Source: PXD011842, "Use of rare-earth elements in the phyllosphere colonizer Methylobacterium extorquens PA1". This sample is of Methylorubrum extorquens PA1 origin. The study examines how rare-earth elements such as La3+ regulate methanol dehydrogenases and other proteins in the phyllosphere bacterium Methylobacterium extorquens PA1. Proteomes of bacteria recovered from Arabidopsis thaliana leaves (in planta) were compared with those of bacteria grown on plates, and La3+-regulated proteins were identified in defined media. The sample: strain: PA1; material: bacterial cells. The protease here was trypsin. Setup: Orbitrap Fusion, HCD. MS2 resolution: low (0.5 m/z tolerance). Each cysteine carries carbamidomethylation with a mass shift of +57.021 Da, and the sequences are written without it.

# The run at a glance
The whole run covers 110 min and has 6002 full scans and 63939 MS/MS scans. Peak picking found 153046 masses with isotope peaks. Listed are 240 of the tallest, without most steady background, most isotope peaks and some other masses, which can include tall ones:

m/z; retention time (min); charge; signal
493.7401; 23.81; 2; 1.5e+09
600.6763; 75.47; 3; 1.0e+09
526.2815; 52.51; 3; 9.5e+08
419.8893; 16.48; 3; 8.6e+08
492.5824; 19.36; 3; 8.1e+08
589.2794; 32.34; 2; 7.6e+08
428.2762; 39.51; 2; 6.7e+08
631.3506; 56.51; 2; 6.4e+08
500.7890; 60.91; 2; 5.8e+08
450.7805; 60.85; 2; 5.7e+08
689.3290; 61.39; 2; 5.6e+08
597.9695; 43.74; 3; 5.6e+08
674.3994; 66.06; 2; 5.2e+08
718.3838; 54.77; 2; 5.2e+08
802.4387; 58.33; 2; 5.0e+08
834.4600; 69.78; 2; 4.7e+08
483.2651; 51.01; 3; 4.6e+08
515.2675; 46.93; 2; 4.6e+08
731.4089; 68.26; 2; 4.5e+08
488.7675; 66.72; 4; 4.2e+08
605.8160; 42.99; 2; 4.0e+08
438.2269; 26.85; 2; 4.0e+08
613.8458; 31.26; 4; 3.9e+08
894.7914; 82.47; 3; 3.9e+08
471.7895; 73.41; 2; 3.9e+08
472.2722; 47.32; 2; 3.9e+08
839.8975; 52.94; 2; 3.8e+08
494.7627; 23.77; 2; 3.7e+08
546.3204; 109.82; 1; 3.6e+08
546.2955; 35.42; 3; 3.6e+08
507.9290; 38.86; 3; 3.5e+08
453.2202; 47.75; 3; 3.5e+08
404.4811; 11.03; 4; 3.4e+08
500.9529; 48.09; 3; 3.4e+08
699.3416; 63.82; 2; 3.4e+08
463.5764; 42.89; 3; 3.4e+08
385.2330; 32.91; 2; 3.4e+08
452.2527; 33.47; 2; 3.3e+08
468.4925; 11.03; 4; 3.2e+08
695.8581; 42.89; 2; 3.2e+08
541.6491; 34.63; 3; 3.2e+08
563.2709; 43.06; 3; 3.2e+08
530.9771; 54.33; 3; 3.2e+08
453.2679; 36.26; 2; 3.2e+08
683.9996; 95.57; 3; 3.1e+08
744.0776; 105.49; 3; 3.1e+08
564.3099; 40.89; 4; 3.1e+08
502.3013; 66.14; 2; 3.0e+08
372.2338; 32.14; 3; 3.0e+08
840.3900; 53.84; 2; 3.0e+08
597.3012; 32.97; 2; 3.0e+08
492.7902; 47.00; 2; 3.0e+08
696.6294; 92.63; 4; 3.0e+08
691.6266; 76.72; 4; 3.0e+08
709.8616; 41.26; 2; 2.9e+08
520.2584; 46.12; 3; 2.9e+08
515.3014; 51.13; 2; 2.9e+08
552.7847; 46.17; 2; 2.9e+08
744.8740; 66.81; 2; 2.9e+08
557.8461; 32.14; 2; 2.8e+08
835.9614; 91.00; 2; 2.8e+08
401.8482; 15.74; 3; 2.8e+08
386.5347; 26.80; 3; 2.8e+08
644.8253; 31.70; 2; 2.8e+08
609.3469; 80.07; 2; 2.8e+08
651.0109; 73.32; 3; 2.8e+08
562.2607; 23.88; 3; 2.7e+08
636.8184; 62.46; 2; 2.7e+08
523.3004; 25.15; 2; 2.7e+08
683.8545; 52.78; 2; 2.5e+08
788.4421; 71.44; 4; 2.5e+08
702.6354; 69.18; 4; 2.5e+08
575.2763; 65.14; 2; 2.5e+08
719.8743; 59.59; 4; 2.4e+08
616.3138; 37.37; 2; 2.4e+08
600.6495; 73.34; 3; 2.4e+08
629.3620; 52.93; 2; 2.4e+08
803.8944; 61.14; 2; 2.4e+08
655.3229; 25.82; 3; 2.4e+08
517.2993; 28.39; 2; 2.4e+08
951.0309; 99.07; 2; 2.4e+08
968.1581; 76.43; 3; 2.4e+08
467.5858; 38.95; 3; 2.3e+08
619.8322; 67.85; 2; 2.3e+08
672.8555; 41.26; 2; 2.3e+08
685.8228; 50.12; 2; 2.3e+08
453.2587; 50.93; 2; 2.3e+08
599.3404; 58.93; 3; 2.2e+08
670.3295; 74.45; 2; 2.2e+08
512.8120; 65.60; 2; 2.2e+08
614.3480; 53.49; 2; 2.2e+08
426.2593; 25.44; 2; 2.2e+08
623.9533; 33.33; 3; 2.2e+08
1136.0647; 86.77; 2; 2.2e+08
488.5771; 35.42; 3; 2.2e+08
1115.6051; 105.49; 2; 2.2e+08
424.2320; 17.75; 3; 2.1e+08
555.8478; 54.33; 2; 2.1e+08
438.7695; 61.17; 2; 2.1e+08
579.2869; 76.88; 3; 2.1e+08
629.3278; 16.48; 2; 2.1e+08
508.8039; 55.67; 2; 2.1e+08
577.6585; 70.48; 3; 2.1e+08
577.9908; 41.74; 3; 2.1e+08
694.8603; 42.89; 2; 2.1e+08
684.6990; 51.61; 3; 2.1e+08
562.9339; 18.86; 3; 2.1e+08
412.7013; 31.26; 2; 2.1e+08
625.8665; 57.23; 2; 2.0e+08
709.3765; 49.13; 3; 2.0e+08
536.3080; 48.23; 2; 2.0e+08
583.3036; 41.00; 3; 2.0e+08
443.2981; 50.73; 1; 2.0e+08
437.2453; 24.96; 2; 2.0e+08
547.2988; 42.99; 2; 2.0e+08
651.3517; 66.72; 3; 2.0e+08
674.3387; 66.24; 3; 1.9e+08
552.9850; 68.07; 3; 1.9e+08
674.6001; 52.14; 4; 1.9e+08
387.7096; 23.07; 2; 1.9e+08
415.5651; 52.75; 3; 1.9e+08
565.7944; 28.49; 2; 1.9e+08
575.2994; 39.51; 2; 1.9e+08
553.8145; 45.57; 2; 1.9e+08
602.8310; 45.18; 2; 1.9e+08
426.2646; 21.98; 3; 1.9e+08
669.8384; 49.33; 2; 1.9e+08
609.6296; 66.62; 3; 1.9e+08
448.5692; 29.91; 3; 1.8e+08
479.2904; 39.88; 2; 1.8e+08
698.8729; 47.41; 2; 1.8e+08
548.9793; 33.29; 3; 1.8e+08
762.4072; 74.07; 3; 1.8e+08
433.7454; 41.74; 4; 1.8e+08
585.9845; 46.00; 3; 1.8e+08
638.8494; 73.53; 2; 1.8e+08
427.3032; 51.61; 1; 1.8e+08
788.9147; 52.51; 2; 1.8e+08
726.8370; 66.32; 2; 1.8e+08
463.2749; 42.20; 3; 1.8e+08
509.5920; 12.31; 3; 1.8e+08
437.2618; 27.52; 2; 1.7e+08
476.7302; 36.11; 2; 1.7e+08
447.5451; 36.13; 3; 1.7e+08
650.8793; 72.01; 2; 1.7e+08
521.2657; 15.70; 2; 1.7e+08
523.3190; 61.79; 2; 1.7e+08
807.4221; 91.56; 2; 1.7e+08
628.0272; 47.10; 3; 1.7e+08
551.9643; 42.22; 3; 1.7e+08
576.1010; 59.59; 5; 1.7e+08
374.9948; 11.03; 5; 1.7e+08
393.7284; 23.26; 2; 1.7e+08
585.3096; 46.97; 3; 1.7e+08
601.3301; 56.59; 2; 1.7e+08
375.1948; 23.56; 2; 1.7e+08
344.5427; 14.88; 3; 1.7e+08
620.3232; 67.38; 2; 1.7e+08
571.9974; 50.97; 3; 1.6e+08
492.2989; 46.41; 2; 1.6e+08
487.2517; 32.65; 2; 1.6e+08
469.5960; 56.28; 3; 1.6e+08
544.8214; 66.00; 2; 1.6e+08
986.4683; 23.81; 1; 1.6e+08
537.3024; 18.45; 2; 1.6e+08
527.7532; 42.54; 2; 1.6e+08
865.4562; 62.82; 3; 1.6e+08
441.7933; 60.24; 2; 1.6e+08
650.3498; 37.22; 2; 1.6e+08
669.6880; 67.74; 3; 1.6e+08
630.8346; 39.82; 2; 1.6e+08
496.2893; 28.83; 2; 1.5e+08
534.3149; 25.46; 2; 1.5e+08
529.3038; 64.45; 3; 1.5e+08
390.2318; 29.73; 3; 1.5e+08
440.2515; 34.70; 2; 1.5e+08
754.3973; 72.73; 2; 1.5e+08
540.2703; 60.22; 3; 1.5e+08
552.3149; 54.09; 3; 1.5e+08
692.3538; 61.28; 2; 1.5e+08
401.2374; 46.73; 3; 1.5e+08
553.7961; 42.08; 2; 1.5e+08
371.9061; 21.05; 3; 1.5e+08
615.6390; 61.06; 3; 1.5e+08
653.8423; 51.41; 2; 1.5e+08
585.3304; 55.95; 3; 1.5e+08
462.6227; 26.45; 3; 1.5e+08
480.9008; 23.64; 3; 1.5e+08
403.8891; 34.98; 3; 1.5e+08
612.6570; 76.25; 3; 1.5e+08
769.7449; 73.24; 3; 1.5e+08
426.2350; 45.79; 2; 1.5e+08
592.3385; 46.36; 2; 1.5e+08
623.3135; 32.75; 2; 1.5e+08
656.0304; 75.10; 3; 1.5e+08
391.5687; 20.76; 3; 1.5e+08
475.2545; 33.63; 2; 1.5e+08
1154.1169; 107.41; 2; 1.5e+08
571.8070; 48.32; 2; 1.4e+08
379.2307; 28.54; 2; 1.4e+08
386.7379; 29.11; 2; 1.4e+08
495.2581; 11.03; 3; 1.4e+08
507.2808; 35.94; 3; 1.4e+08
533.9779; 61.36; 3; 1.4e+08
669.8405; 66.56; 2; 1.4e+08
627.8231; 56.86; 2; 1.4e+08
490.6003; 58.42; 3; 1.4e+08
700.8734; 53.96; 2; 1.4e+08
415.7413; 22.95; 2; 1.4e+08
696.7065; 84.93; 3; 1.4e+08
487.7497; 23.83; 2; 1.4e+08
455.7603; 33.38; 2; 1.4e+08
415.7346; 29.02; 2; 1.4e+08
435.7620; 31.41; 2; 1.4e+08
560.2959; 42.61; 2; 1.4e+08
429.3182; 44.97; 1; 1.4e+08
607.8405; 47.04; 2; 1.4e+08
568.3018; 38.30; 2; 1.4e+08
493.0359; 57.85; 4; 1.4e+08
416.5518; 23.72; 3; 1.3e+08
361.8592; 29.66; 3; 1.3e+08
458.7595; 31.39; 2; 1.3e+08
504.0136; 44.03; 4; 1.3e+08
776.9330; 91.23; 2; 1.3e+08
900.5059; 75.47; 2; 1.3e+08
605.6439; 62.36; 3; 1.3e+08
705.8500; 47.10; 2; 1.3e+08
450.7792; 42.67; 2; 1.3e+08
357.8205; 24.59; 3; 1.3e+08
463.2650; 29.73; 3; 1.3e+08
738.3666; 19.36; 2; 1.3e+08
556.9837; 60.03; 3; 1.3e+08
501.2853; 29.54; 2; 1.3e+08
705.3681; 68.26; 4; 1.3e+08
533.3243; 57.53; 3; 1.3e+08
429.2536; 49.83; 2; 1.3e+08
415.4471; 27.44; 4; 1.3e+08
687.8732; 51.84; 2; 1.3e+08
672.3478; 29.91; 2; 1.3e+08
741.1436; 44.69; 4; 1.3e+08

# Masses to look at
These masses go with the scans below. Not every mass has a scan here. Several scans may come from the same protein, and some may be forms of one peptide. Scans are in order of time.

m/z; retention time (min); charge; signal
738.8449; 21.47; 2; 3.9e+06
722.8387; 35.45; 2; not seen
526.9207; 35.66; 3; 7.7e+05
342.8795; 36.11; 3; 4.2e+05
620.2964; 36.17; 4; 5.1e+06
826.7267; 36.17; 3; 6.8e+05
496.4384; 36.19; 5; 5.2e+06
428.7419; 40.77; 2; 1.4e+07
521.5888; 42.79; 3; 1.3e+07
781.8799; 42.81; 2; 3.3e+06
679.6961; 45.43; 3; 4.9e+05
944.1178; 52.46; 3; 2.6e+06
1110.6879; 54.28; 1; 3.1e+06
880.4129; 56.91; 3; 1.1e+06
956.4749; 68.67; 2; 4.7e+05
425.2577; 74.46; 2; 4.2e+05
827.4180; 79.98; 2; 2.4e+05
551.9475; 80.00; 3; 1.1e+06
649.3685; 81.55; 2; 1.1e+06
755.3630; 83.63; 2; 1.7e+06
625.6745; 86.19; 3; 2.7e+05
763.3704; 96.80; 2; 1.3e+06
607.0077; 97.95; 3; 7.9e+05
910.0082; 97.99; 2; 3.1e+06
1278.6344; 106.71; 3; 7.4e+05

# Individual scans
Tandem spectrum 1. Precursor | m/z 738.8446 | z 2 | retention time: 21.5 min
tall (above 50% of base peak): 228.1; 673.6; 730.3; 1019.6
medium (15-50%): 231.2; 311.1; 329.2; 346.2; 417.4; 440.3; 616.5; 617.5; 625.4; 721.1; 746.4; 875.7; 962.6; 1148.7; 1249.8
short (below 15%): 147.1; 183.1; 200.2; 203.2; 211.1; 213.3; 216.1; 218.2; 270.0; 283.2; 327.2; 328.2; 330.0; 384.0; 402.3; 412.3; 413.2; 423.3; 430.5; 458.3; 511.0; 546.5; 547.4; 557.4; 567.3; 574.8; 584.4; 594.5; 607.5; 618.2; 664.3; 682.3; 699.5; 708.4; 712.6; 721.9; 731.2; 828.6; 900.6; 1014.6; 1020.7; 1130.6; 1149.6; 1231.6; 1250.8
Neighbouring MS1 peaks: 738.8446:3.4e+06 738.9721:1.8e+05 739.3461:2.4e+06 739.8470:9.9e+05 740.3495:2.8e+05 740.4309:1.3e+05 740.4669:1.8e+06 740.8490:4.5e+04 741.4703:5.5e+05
Ion assignments:
y1 +K: 147.1
y2 +A: 218.2
y4 +GA: 346.2
y5 +A: 417.4
y6 +E: 546.5
y8 +EA: 746.4
y9 +E: 875.7
y10 +S: 962.6
y11 +G: 1019.6
y12 +E: 1148.7
y12++: 574.8
y13 +T: 1249.8
y13++: 625.4
b2 +IN: 228.1
b3 +T: 329.2
b4 +E: 458.3
y4-H2O: 328.2
y12-H2O: 1130.6
y13-H2O++: 616.5
y14-H2O++: 673.6
b2-NH3: 211.1
b3-H2O: 311.1
b4-H2O: 440.3
b6-H2O: 584.4
a4: 430.5
a2 or y2-H2O: 200.2
precursor-H2O++: 730.3
y11 M+1: 1020.7
y12 M+1: 1149.6
y13 M+1: 1250.8
Proposed sequence: INTEGSEEAEAGAAK (0.99)

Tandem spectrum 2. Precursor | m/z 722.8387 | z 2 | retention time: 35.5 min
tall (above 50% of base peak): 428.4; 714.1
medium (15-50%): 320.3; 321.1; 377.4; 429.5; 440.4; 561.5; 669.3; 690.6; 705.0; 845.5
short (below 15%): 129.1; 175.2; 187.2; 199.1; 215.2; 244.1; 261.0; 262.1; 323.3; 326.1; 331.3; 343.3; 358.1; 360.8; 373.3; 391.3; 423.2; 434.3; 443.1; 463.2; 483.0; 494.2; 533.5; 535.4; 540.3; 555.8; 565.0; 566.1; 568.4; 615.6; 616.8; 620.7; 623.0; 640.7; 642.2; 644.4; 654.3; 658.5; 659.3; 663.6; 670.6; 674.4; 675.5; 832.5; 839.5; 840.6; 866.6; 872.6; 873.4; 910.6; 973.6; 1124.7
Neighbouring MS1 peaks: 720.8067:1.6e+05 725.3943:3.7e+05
Ion assignments:
y1 +R: 175.2
y3 +PA: 343.3
y4 +P: 440.4
y6 +GA: 568.4
y7++ +A: 320.3
y9 +AE: 839.5
y10 +A: 910.6
y12 +LT: 1124.7
b2 +CC: 321.1
b3 +L: 434.3
b4 +T: 535.4
precursor-H2O++: 714.1
y9 M+1: 840.6
Proposed sequence: CCLTAAEAGAPPAR (0.99)

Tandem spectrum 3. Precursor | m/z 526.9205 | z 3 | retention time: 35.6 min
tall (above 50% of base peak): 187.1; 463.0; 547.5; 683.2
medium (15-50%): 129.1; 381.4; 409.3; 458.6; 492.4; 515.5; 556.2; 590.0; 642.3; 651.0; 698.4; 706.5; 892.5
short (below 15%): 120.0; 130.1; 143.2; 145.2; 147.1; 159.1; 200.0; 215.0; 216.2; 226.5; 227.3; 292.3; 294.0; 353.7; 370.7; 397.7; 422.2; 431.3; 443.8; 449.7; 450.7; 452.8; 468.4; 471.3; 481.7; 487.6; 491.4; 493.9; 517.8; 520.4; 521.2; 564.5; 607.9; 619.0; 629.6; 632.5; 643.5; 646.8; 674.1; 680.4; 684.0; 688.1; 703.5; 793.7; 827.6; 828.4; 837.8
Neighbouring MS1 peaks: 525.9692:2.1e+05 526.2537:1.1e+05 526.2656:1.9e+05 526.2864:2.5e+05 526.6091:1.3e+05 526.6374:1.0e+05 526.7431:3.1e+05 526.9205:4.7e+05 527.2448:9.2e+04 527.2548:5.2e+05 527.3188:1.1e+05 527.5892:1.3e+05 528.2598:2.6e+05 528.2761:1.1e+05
Ion assignments:
y1 +K: 147.1
y9++: 547.5
y11++ +GL: 632.5
y12++ +T: 683.2
b2 +TL: 215.0
y1-H2O: 129.1
b5-H2O: 468.4
a2: 187.1
Proposed sequence: TLTGLHYSPAM[+15.9949]DEK (0.99)

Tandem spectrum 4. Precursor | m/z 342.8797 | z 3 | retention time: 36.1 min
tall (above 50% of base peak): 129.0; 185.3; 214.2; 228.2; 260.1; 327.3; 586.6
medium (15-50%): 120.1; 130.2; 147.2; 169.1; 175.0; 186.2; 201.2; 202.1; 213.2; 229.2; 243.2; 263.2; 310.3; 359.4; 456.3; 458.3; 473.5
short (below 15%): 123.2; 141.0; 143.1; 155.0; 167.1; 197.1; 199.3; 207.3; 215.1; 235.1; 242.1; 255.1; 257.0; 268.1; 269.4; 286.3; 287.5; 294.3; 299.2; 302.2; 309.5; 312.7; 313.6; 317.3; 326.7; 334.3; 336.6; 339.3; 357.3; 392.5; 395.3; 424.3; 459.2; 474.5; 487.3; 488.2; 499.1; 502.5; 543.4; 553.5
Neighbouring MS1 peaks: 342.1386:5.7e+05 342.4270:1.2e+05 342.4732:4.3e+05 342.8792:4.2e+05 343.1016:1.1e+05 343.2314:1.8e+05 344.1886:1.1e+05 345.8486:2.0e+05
Ion assignments: none made
Proposed sequence: unassigned

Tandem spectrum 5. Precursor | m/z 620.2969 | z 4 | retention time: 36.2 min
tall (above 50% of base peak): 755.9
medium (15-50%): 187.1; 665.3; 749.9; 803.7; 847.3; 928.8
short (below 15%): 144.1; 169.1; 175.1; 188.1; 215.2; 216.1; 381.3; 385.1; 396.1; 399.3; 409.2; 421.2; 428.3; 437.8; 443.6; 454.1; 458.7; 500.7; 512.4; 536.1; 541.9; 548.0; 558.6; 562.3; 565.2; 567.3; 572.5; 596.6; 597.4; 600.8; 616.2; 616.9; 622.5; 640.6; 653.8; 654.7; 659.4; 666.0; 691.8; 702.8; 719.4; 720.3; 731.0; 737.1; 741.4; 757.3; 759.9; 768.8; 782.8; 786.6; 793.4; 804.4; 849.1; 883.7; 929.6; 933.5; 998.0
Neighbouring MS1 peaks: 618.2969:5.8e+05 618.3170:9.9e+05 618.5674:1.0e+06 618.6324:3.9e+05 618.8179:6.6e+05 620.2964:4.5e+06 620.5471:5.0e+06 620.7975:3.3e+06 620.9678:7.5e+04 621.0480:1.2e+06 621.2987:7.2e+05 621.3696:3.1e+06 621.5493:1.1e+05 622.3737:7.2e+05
Ion assignments:
y1 +R: 175.1
y4 +QTY: 567.3
y9++: 596.6
y10++ +D: 653.8
y11++ +M: 719.4
y13++ +PA: 803.7
y14++ +S: 847.3
y15++ +Y: 928.8
y16+++ +H: 665.3
b2 +TL: 215.2
y3-H2O: 421.2
a2: 187.1
y16-NH3+++ or y16-H2O+++: 659.4
Proposed sequence: TLTGLHYSPAMDEKTHEQTYR (0.99)

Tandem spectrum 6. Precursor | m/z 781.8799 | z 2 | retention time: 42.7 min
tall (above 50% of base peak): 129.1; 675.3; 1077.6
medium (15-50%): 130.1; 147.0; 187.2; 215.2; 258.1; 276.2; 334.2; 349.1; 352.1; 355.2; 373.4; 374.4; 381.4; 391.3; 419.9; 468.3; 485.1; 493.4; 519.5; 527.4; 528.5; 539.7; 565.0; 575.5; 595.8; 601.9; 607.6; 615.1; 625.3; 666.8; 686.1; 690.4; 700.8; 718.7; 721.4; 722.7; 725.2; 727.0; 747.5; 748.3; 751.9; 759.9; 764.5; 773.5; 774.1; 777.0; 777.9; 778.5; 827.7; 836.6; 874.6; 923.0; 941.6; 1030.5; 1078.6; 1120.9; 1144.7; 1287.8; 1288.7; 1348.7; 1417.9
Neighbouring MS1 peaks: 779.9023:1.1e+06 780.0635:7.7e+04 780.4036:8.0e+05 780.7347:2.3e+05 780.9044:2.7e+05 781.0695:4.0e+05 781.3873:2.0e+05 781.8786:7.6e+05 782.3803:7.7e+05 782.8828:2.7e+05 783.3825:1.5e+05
Compared with scan 3, this peptide measures about 15.99 Da lighter. Shared peaks include that scan's b2 and y1. Moved by the same mass, divided by the ion's charge: that scan's y9++ to 539.7.
Ion assignments:
y1 +K: 147.0
y2 +E: 276.2
y3 +D: 391.3
y6 +PAM: 690.4
y9 +HYS: 1077.6
y9++: 539.7
y10++ +L: 595.8
y12 +TG: 1348.7
b2 +TL: 215.2
b4 +TG: 373.4
b12: 1287.8
y1-H2O: 129.1
b4-H2O: 355.2
b5-H2O: 468.3
a2: 187.2
y9 M+1: 1078.6
Proposed sequence: TLTGLHYSPAMDEK (0.99)

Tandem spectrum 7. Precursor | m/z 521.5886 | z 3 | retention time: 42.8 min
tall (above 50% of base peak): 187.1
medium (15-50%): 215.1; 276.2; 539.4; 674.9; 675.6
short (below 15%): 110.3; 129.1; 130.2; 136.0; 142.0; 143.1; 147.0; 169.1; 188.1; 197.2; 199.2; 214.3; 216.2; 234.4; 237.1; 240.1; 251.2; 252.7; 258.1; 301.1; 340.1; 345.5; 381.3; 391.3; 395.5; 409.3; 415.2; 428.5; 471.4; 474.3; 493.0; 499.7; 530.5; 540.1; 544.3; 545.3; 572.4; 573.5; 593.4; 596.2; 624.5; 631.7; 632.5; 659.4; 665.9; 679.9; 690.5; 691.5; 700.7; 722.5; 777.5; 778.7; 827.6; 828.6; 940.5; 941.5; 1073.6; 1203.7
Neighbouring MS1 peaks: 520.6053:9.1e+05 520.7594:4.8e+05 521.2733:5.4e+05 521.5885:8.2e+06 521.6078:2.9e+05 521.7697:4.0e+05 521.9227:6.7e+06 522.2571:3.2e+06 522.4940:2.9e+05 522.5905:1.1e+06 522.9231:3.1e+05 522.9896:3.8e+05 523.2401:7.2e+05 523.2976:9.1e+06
The same neutral mass as scan 6, at another charge and at about the same time. The peaks in common include scan 6's b2, y2, y3, y6 and y9++.
Ion assignments:
y2 +EK: 276.2
y3 +D: 391.3
y5 +AM: 593.4
y6 +P: 690.5
y7 +S: 777.5
y8 +Y: 940.5
y9++ +H: 539.4
y11++ +GL: 624.5
y12++ +T: 674.9
b2 +TL: 215.1
y2-H2O: 258.1
b2-H2O: 197.2
a2: 187.1
imm(H): 110.3
imm(Y): 136.0
y6 M+1: 691.5
y7 M+1: 778.7
y8 M+1: 941.5
Proposed sequence: TLTGLHYSPAMDEK (0.99)

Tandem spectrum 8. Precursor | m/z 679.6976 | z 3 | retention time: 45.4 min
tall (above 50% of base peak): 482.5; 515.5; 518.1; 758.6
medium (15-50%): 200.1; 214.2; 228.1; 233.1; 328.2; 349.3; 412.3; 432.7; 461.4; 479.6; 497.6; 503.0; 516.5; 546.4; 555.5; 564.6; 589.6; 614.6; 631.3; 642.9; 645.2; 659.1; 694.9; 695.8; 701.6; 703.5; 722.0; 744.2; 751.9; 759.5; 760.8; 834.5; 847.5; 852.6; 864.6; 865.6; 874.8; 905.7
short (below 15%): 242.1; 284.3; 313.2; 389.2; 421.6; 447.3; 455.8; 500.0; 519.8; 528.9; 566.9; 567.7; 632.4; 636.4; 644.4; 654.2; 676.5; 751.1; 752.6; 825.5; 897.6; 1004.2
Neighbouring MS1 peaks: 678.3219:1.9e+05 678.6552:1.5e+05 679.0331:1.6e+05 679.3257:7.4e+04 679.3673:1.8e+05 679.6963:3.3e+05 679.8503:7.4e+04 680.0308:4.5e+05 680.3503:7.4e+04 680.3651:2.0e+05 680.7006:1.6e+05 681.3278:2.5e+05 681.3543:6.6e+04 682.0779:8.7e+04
Ion assignments:
y5: 515.5
y6 +V: 614.6
y7 +S: 701.6
y8 +G: 758.6
b5: 555.5
b8 +PVI: 864.6
b9++ +V: 482.5
b10++ +A: 518.1
b11++ +G: 546.4
a4: 412.3
y5 M+1: 516.5
Proposed sequence: ERPGDPVIVAGSTGSVPATAR (0.99)

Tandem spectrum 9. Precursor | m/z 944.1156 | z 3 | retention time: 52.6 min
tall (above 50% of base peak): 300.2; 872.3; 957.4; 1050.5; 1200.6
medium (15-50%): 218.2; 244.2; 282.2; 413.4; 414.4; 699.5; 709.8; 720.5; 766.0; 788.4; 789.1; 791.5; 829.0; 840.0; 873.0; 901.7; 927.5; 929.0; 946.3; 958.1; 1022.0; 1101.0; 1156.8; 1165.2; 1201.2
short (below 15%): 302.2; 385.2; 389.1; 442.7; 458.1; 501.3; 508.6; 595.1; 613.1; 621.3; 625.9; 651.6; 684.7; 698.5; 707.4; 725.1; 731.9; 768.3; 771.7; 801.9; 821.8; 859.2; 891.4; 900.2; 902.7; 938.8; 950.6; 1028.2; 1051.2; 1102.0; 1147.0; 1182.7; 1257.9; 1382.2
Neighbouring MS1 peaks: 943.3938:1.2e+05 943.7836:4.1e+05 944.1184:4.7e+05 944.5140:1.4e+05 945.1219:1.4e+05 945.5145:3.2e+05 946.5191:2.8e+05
Ion assignments:
y2 +AK: 218.2
y7: 791.5
y17++: 929.0
y18++ +G: 957.4
y19++ +E: 1022.0
y20++ +G: 1050.5
y21++ +T: 1101.0
y22++ +Q: 1165.2
y23++ +A: 1200.6
b8: 788.4
b3-H2O: 300.2
y16++ or y25+++: 872.3
Proposed sequence: DTTIAQTGEGIPDDSGRPVQ[+0.9840]VDETEAK (0.70)

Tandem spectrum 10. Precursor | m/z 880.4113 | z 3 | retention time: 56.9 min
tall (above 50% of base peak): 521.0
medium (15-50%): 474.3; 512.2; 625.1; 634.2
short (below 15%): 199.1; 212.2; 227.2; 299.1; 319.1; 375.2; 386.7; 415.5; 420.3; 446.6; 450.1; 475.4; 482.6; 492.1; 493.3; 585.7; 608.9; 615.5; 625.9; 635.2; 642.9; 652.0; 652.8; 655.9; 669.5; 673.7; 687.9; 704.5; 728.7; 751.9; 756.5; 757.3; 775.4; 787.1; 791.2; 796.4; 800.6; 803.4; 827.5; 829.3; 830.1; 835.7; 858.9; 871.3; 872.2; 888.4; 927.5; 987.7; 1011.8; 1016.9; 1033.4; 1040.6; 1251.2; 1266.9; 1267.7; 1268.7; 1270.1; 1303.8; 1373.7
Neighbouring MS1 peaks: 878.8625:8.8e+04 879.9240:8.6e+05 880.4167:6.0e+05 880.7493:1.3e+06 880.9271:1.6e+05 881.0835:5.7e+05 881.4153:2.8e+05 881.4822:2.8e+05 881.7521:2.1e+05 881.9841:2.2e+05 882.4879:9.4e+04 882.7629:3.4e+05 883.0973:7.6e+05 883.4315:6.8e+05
Ion assignments:
y3 +GSR: 319.1
y9++: 386.7
y10 +G: 829.3
y12++ +PN: 521.0
y14++ +PE: 634.2
y15++ +A: 669.5
b11++: 652.0
b12 +A: 1373.7
b14++ +PE: 800.6
y14-H2O++ or y14-NH3++: 625.1
Proposed sequence: VLRPDFEICDGAPEPNGPGGGGQGSR (0.90)

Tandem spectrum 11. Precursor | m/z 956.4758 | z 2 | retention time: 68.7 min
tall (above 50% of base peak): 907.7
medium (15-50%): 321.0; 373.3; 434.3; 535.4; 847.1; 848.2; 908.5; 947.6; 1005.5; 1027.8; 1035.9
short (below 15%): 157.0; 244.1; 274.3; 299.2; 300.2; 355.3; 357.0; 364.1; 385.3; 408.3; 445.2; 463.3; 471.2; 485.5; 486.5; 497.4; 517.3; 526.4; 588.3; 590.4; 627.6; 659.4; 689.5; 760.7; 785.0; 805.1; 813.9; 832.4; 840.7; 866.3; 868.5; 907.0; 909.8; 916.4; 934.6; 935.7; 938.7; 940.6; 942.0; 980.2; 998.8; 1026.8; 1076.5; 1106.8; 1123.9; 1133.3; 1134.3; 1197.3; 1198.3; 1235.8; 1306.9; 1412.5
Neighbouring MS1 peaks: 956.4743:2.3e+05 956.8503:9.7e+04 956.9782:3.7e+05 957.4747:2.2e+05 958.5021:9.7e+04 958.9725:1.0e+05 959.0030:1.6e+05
Relative to scan 2, the neutral mass is about 467.27 Da heavier. Shared peaks include that scan's b2, b3 and b4. Moved by the same mass: that scan's y4 to 907.7 (y9 here), y9 to 1306.9 (y14 here).
Ion assignments:
y4: 373.3
y5 +L: 486.5
y9: 907.7
y12 +AGA: 1106.8
y13 +E: 1235.8
y14 +A: 1306.9
y15++ +A: 689.5
b2 +CC: 321.0
b3 +L: 434.3
b4 +T: 535.4
b9: 934.6
b10 +A: 1005.5
y4-H2O: 355.3
b4-H2O: 517.3
b5-H2O: 588.3
b6-H2O: 659.4
b9-H2O: 916.4
precursor-H2O++: 947.6
y9 M+1: 908.5
Proposed sequence: CCLTAAEAGAPPARLPGLS (0.99)

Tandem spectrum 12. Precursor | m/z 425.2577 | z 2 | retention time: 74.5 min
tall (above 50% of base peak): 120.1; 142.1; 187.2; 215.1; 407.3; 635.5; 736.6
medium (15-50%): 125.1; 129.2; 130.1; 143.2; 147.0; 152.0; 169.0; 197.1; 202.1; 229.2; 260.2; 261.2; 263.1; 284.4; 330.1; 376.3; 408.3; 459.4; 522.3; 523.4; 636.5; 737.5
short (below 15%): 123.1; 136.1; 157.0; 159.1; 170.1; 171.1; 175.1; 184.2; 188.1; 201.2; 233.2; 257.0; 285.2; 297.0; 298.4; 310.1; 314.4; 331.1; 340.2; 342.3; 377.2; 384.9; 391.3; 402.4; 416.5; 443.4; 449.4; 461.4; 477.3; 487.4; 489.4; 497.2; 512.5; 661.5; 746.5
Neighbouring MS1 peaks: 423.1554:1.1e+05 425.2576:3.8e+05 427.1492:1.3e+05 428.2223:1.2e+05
Ion assignments:
y1 +K: 147.0
y2 +L: 260.2
y3 +F: 407.3
y4 +D: 522.3
y5 +L: 635.5
y6 +T: 736.6
b2 +LT: 215.1
b4 +LD: 443.4
y1-H2O: 129.2
y1-NH3: 130.1
b2-H2O: 197.1
a2: 187.2
precursor-H2O++: 416.5
imm(F): 120.1
y3 M+1: 408.3
y4 M+1: 523.4
y5 M+1: 636.5
Proposed sequence: LTLDFLK (0.99)

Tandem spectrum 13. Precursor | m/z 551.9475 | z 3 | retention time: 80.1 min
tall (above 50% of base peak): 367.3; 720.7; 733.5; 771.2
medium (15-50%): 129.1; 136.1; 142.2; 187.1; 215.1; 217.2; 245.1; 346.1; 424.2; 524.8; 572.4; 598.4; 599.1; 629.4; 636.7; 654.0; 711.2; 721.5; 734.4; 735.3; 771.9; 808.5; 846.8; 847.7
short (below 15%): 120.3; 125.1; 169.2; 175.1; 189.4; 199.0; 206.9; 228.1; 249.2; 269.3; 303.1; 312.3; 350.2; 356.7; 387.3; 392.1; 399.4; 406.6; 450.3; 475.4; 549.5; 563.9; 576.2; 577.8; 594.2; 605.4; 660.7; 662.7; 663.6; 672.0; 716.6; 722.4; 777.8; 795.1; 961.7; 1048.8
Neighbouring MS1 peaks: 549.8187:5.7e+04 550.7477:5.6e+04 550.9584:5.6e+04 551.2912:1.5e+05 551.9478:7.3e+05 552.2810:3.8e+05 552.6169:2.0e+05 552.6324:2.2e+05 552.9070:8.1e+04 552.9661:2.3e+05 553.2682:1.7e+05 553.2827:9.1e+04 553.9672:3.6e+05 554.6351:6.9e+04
Ion assignments:
y3 +FRK: 450.3
y4 +W: 636.7
y5 +P: 733.5
y5++: 367.3
y6 +L: 846.8
y6++: 424.2
y7 +D: 961.7
y8 +S: 1048.8
y8++: 524.8
y9++ +F: 598.4
y11++ +DE: 720.7
y12++ +T: 771.2
b2 +IT: 215.1
b7: 808.5
b3-H2O: 312.3
a2: 187.1
imm(F): 120.3
y5 M+1: 734.4
Proposed sequence: ITDEFSDLPWFRK (0.99)

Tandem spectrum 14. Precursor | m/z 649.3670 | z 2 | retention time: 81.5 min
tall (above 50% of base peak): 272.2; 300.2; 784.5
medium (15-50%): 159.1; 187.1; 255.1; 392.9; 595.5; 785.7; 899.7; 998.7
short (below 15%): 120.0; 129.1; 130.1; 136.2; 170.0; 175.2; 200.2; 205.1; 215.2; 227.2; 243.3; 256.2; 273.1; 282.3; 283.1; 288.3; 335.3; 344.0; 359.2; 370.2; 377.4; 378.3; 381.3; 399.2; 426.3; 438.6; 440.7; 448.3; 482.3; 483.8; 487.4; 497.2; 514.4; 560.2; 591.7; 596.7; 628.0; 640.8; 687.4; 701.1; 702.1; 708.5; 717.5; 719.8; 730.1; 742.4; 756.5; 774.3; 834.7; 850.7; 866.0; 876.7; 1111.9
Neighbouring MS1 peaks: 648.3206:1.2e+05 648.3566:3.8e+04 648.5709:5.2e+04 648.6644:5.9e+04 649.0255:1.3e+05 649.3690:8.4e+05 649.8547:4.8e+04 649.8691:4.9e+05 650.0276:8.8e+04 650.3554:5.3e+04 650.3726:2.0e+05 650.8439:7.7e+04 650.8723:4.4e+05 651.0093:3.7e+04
Ion assignments:
y1 +R: 175.2
y2 +L: 288.3
y3 +A: 359.2
y4 +Q: 487.4
y6 +SL: 687.4
y7 +P: 784.5
y7++: 392.9
y8 +D: 899.7
y9 +V: 998.7
y10 +L: 1111.9
b2 +WL: 300.2
b3 +V: 399.2
b4 +D: 514.4
b2-H2O: 282.3
b3-H2O: 381.3
a2: 272.2
y7 M+1: 785.7
Proposed sequence: WLVDPSLQALR (0.99)

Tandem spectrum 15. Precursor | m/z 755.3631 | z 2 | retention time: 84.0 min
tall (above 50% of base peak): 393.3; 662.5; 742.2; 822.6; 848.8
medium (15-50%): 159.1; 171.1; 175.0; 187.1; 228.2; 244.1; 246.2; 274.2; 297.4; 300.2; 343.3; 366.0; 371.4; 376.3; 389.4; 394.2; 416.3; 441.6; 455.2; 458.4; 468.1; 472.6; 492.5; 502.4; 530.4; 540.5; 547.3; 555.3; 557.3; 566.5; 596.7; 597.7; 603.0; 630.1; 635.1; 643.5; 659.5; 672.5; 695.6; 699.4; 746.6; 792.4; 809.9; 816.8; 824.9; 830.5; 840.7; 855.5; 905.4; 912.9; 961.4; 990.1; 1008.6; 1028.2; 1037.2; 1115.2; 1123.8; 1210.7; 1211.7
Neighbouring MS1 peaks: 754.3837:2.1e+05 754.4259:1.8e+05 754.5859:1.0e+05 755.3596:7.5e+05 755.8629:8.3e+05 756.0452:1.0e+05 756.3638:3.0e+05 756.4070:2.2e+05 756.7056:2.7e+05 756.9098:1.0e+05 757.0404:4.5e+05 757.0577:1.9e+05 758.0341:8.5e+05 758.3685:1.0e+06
Ion assignments:
y1 +R: 175.0
y2 +A: 246.2
y3 +F: 393.3
y4 +V: 492.5
y6 +GL: 662.5
y7 +C: 822.6
y8 +W: 1008.6
y9 +D: 1123.8
y10 +S: 1210.7
b2 +IG: 171.1
b3 +E: 300.2
b5 +SD: 502.4
b8 +WCG: 905.4
y2-H2O: 228.2
y3-NH3: 376.3
b7-H2O: 830.5
precursor-H2O++: 746.6
imm(W): 159.1
y3 M+1: 394.2
y10 M+1: 1211.7
Proposed sequence: IGESDWCGLVFAR (0.99)

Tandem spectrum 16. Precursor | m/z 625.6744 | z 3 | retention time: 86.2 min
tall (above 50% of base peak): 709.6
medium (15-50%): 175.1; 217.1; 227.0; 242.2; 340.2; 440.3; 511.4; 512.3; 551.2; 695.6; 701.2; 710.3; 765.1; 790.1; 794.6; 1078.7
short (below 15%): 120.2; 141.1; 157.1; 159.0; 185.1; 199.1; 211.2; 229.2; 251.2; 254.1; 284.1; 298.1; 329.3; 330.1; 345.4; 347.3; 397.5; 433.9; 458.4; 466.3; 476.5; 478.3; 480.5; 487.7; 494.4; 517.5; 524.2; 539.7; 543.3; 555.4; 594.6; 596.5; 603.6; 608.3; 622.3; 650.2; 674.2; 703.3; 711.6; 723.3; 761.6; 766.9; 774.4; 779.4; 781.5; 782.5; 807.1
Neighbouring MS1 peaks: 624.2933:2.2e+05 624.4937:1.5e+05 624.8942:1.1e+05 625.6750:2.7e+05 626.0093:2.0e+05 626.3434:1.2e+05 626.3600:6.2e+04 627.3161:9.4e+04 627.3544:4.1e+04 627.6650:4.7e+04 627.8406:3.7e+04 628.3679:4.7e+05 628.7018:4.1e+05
Ion assignments:
y1 +R: 175.1
y4 +AGH: 440.3
y7 +ALA: 695.6
y8 +V: 794.6
y11 +GNL: 1078.7
y12++ +I: 596.5
y14++ +PE: 709.6
b2 +TD: 217.1
b4 +LQ: 458.4
b5 +P: 555.4
b16++: 782.5
y5-NH3: 494.4
b2-H2O: 199.1
b7-H2O: 779.4
b13-H2O++: 674.2
y5 or y10++: 511.4
Proposed sequence: TDLQPEIGNLVALAAGHR (0.99)

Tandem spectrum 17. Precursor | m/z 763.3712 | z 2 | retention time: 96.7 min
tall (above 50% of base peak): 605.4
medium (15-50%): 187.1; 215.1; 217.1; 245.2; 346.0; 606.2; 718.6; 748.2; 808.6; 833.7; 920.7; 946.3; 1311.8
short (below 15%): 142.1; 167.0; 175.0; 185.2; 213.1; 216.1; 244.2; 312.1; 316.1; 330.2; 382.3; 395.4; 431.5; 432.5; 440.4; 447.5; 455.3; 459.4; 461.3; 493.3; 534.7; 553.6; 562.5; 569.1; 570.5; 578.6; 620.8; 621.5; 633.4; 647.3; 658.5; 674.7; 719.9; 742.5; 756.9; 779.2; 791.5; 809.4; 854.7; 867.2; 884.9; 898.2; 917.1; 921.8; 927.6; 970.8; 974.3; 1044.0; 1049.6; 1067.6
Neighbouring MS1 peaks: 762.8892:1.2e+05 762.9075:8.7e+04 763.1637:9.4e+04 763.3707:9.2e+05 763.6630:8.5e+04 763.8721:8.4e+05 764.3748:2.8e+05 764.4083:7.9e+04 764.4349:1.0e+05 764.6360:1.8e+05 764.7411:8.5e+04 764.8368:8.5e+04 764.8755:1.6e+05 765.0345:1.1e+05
Compared with scan 13, the neutral mass is about 128.09 Da lighter. Shared peaks include that scan's b2 and b7. Shifted by that mass: scan 13's y5 to 605.4 (y4 here), y6 to 718.6 (y5 here), y7 to 833.7 (y6 here), y8 to 920.7 (y7 here).
Ion assignments:
y1 +R: 175.0
y4 +PWF: 605.4
y5 +L: 718.6
y6 +D: 833.7
y7 +S: 920.7
y8 +F: 1067.6
y10 +DE: 1311.8
b2 +IT: 215.1
b3 +D: 330.2
b4 +E: 459.4
b7 +FSD: 808.6
y8-H2O: 1049.6
b3-H2O: 312.1
a2: 187.1
y7 M+1: 921.8
Proposed sequence: ITDEFSDLPWFR (0.99)

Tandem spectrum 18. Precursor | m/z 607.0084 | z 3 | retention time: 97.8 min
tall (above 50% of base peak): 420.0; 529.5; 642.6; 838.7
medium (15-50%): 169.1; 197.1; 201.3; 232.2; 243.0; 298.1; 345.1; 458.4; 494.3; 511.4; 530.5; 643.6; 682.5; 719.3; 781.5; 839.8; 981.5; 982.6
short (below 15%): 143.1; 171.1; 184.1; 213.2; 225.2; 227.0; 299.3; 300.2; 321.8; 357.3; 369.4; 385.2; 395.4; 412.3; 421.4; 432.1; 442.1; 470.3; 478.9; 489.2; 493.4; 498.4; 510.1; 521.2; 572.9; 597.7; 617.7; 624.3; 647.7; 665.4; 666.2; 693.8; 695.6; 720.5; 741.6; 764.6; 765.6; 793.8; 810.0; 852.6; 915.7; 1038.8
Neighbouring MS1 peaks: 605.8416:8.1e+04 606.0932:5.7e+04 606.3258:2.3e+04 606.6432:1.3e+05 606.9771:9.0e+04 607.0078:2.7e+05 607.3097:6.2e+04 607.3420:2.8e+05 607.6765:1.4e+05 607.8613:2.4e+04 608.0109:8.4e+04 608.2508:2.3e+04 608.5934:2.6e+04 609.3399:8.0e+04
Ion assignments:
y2 +GR: 232.2
y4 +LL: 458.4
y5 +A: 529.5
y6 +L: 642.6
y6++: 321.8
y7 +V: 741.6
y8 +P: 838.7
y8++: 420.0
y10 +AE: 1038.8
b2 +AA: 143.1
b4 +QN: 385.2
b7 +PEA: 682.5
b8 +V: 781.5
b9 +A: 852.6
b10 +E: 981.5
b7-NH3: 665.4
b8-NH3: 764.6
y5 M+1: 530.5
y6 M+1: 643.6
y8 M+1: 839.8
Proposed sequence: AAQNPEAVAEPVLALLGR (0.99)

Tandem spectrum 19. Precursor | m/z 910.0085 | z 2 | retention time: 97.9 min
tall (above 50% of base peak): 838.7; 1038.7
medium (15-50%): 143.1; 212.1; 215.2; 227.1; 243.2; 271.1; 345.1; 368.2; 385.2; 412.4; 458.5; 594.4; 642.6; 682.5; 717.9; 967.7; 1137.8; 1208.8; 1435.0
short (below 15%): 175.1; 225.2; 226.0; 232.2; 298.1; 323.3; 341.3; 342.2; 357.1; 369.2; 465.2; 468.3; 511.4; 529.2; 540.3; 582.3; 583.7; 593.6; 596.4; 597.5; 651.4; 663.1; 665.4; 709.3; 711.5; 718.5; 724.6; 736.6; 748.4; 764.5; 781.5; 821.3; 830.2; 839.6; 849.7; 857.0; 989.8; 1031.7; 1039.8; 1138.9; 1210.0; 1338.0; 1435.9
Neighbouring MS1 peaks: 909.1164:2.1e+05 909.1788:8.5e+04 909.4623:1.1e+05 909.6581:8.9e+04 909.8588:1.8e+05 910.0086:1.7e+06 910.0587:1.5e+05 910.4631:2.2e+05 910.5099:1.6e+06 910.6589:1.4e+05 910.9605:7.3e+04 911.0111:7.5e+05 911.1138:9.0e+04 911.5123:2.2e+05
Same neutral mass as scan 18, in a different charge state and at about the same time. Shared peaks include scan 18's b4, b7, b8, y2, y4, y6, y8 and y10.
Ion assignments:
y1 +R: 175.1
y2 +G: 232.2
y3 +L: 345.1
y4 +L: 458.5
y6 +LA: 642.6
y8 +PV: 838.7
y9 +E: 967.7
y10 +A: 1038.7
y11 +V: 1137.8
y12 +A: 1208.8
y13 +E: 1338.0
y14 +P: 1435.0
y14++: 717.9
b2 +AA: 143.1
b3 +Q: 271.1
b4 +N: 385.2
b7 +PEA: 682.5
b8 +V: 781.5
y2-NH3: 215.2
y5-H2O: 511.4
y7-NH3: 724.6
b4-NH3: 368.2
b5-NH3: 465.2
b6-NH3: 594.4
b7-NH3: 665.4
b8-NH3: 764.5
a3: 243.2
y8 M+1: 839.6
y10 M+1: 1039.8
y11 M+1: 1138.9
y12 M+1: 1210.0
y14 M+1: 1435.9
Proposed sequence: AAQNPEAVAEPVLALLGR (0.99)

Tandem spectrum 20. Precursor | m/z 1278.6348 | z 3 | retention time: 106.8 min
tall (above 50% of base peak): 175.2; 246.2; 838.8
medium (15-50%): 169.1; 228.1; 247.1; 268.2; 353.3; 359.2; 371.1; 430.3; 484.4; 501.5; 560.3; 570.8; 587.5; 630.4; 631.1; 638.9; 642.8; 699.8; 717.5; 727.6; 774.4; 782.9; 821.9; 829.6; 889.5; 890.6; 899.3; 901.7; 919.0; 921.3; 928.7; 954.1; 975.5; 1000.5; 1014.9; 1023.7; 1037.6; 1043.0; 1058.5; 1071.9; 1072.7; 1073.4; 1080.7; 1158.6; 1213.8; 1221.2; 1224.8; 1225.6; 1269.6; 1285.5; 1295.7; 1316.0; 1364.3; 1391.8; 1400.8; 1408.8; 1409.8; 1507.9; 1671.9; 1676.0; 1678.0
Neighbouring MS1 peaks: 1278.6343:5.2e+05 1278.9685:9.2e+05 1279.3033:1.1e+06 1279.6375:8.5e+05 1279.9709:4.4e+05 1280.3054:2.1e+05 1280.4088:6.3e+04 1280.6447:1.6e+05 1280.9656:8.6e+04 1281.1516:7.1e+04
Ion assignments:
y1 +R: 175.2
y2 +A: 246.2
y3 +L: 359.2
y4 +A: 430.3
y5 +A: 501.5
y7 +DT: 717.5
y8 +G: 774.4
y9 +D: 889.5
y12 +STF: 1224.8
y13 +A: 1295.7
y14 +I: 1408.8
y15 +V: 1507.9
y17 +PA: 1676.0
y17++: 838.8
b9: 1000.5
b13++: 699.8
b20++: 1023.7
b24++: 1213.8
y5-NH3: 484.4
y14-NH3: 1391.8
y9 M+1: 890.6
Proposed sequence: LMRQDGEAVDGLLGDASSETLPAVIASTFDGDTAALAR (0.90)

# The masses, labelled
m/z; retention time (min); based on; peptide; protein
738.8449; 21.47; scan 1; INTEGSEEAEAGAAK; Ferritin-like domain-containing protein (A0AAX3WBF3)
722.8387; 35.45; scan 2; CCLTAAEAGAPPAR; DUF1186 domain-containing protein (A0AAX3WJG3)
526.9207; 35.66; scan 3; TLTGLHYSPAM[+15.9949]DEK; Aa3-type cytochrome c oxidase subunit IV (A0A1S1P851)
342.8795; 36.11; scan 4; unknown; -
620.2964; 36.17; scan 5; TLTGLHYSPAMDEKTHEQTYR; Aa3-type cytochrome c oxidase subunit IV (A0A1S1P851)
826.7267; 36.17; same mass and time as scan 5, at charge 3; TLTGLHYSPAMDEKTHEQTYR; Aa3-type cytochrome c oxidase subunit IV (A0A1S1P851)
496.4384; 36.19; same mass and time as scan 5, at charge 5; TLTGLHYSPAMDEKTHEQTYR; Aa3-type cytochrome c oxidase subunit IV (A0A1S1P851)
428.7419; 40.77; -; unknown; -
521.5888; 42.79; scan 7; TLTGLHYSPAMDEK; Aa3-type cytochrome c oxidase subunit IV (A0A1S1P851)
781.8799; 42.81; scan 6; TLTGLHYSPAMDEK; Aa3-type cytochrome c oxidase subunit IV (A0A1S1P851)
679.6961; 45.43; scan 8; ERPGDPVIVAGSTGSVPATAR; PD-(D/E)XK endonuclease-like domain-containing protein (A0A2N9AJG0)
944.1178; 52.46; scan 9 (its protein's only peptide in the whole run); DTTIAQTGEGIPDDSGRPVQ[+0.9840]VDETEAK (uncertain); Uncharacterized protein (A0A1S1P2I6), if the peptide is right (rests on one peptide)
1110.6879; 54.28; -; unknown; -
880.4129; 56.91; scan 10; VLRPDFEICDGAPEPNGPGGGGQGSR; dUTP diphosphatase (B7KUG1)
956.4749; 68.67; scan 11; CCLTAAEAGAPPARLPGLS; DUF1186 domain-containing protein (A0AAX3WJG3)
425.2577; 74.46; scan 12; LTLDFLK; PD-(D/E)XK endonuclease-like domain-containing protein (A0A2N9AJG0)
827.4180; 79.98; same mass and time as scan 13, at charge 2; ITDEFSDLPWFRK; DUF1186 domain-containing protein (A0AAX3WJG3)
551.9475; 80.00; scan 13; ITDEFSDLPWFRK; DUF1186 domain-containing protein (A0AAX3WJG3)
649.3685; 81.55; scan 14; WLVDPSLQALR; Binding-protein-dependent transport systems inner membrane component (B7KZ43)
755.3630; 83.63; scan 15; IGESDWCGLVFAR; dUTP diphosphatase (B7KUG1)
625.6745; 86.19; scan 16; TDLQPEIGNLVALAAGHR; PD-(D/E)XK endonuclease-like domain-containing protein (A0A2N9AJG0)
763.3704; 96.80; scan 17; ITDEFSDLPWFR; DUF1186 domain-containing protein (A0AAX3WJG3)
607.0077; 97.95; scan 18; AAQNPEAVAEPVLALLGR; a variant or close relative of DUF1186 domain-containing protein (A0AAX3WJG3)
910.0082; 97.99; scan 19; AAQNPEAVAEPVLALLGR; a variant or close relative of DUF1186 domain-containing protein (A0AAX3WJG3)
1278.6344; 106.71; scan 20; LMRQDGEAVDGLLGDASSETLPAVIASTFDGDTAALAR; DUF1186 domain-containing protein (A0AAX3WJG3)

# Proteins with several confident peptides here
- Scans 2, 11, 13, 17, 18, 19 and 20: 6 peptides of DUF1186 domain-containing protein (KEC54_09360, A0AAX3WJG3, Methylorubrum extorquens) or of its close relatives.
- Scans 3, 5, 6 and 7: 2 peptides of Aa3-type cytochrome c oxidase subunit IV (BK022_05950, A0A1S1P851, Methylorubrum extorquens). These scans cover residues 6-26 of its 97 residues.
- Scans 8, 12 and 16: 3 peptides of PD-(D/E)XK endonuclease-like domain-containing protein (TK0001_0886, A0A2N9AJG0, Methylorubrum extorquens). These scans cover residues 185-191, 227-247 and 536-553 of its 1047 residues.
- Scans 10 and 15: 2 peptides of dUTP diphosphatase (Mchl_1803, B7KUG1, Methylorubrum extorquens). These scans cover residues 62-74 and 132-157 of its 168 residues.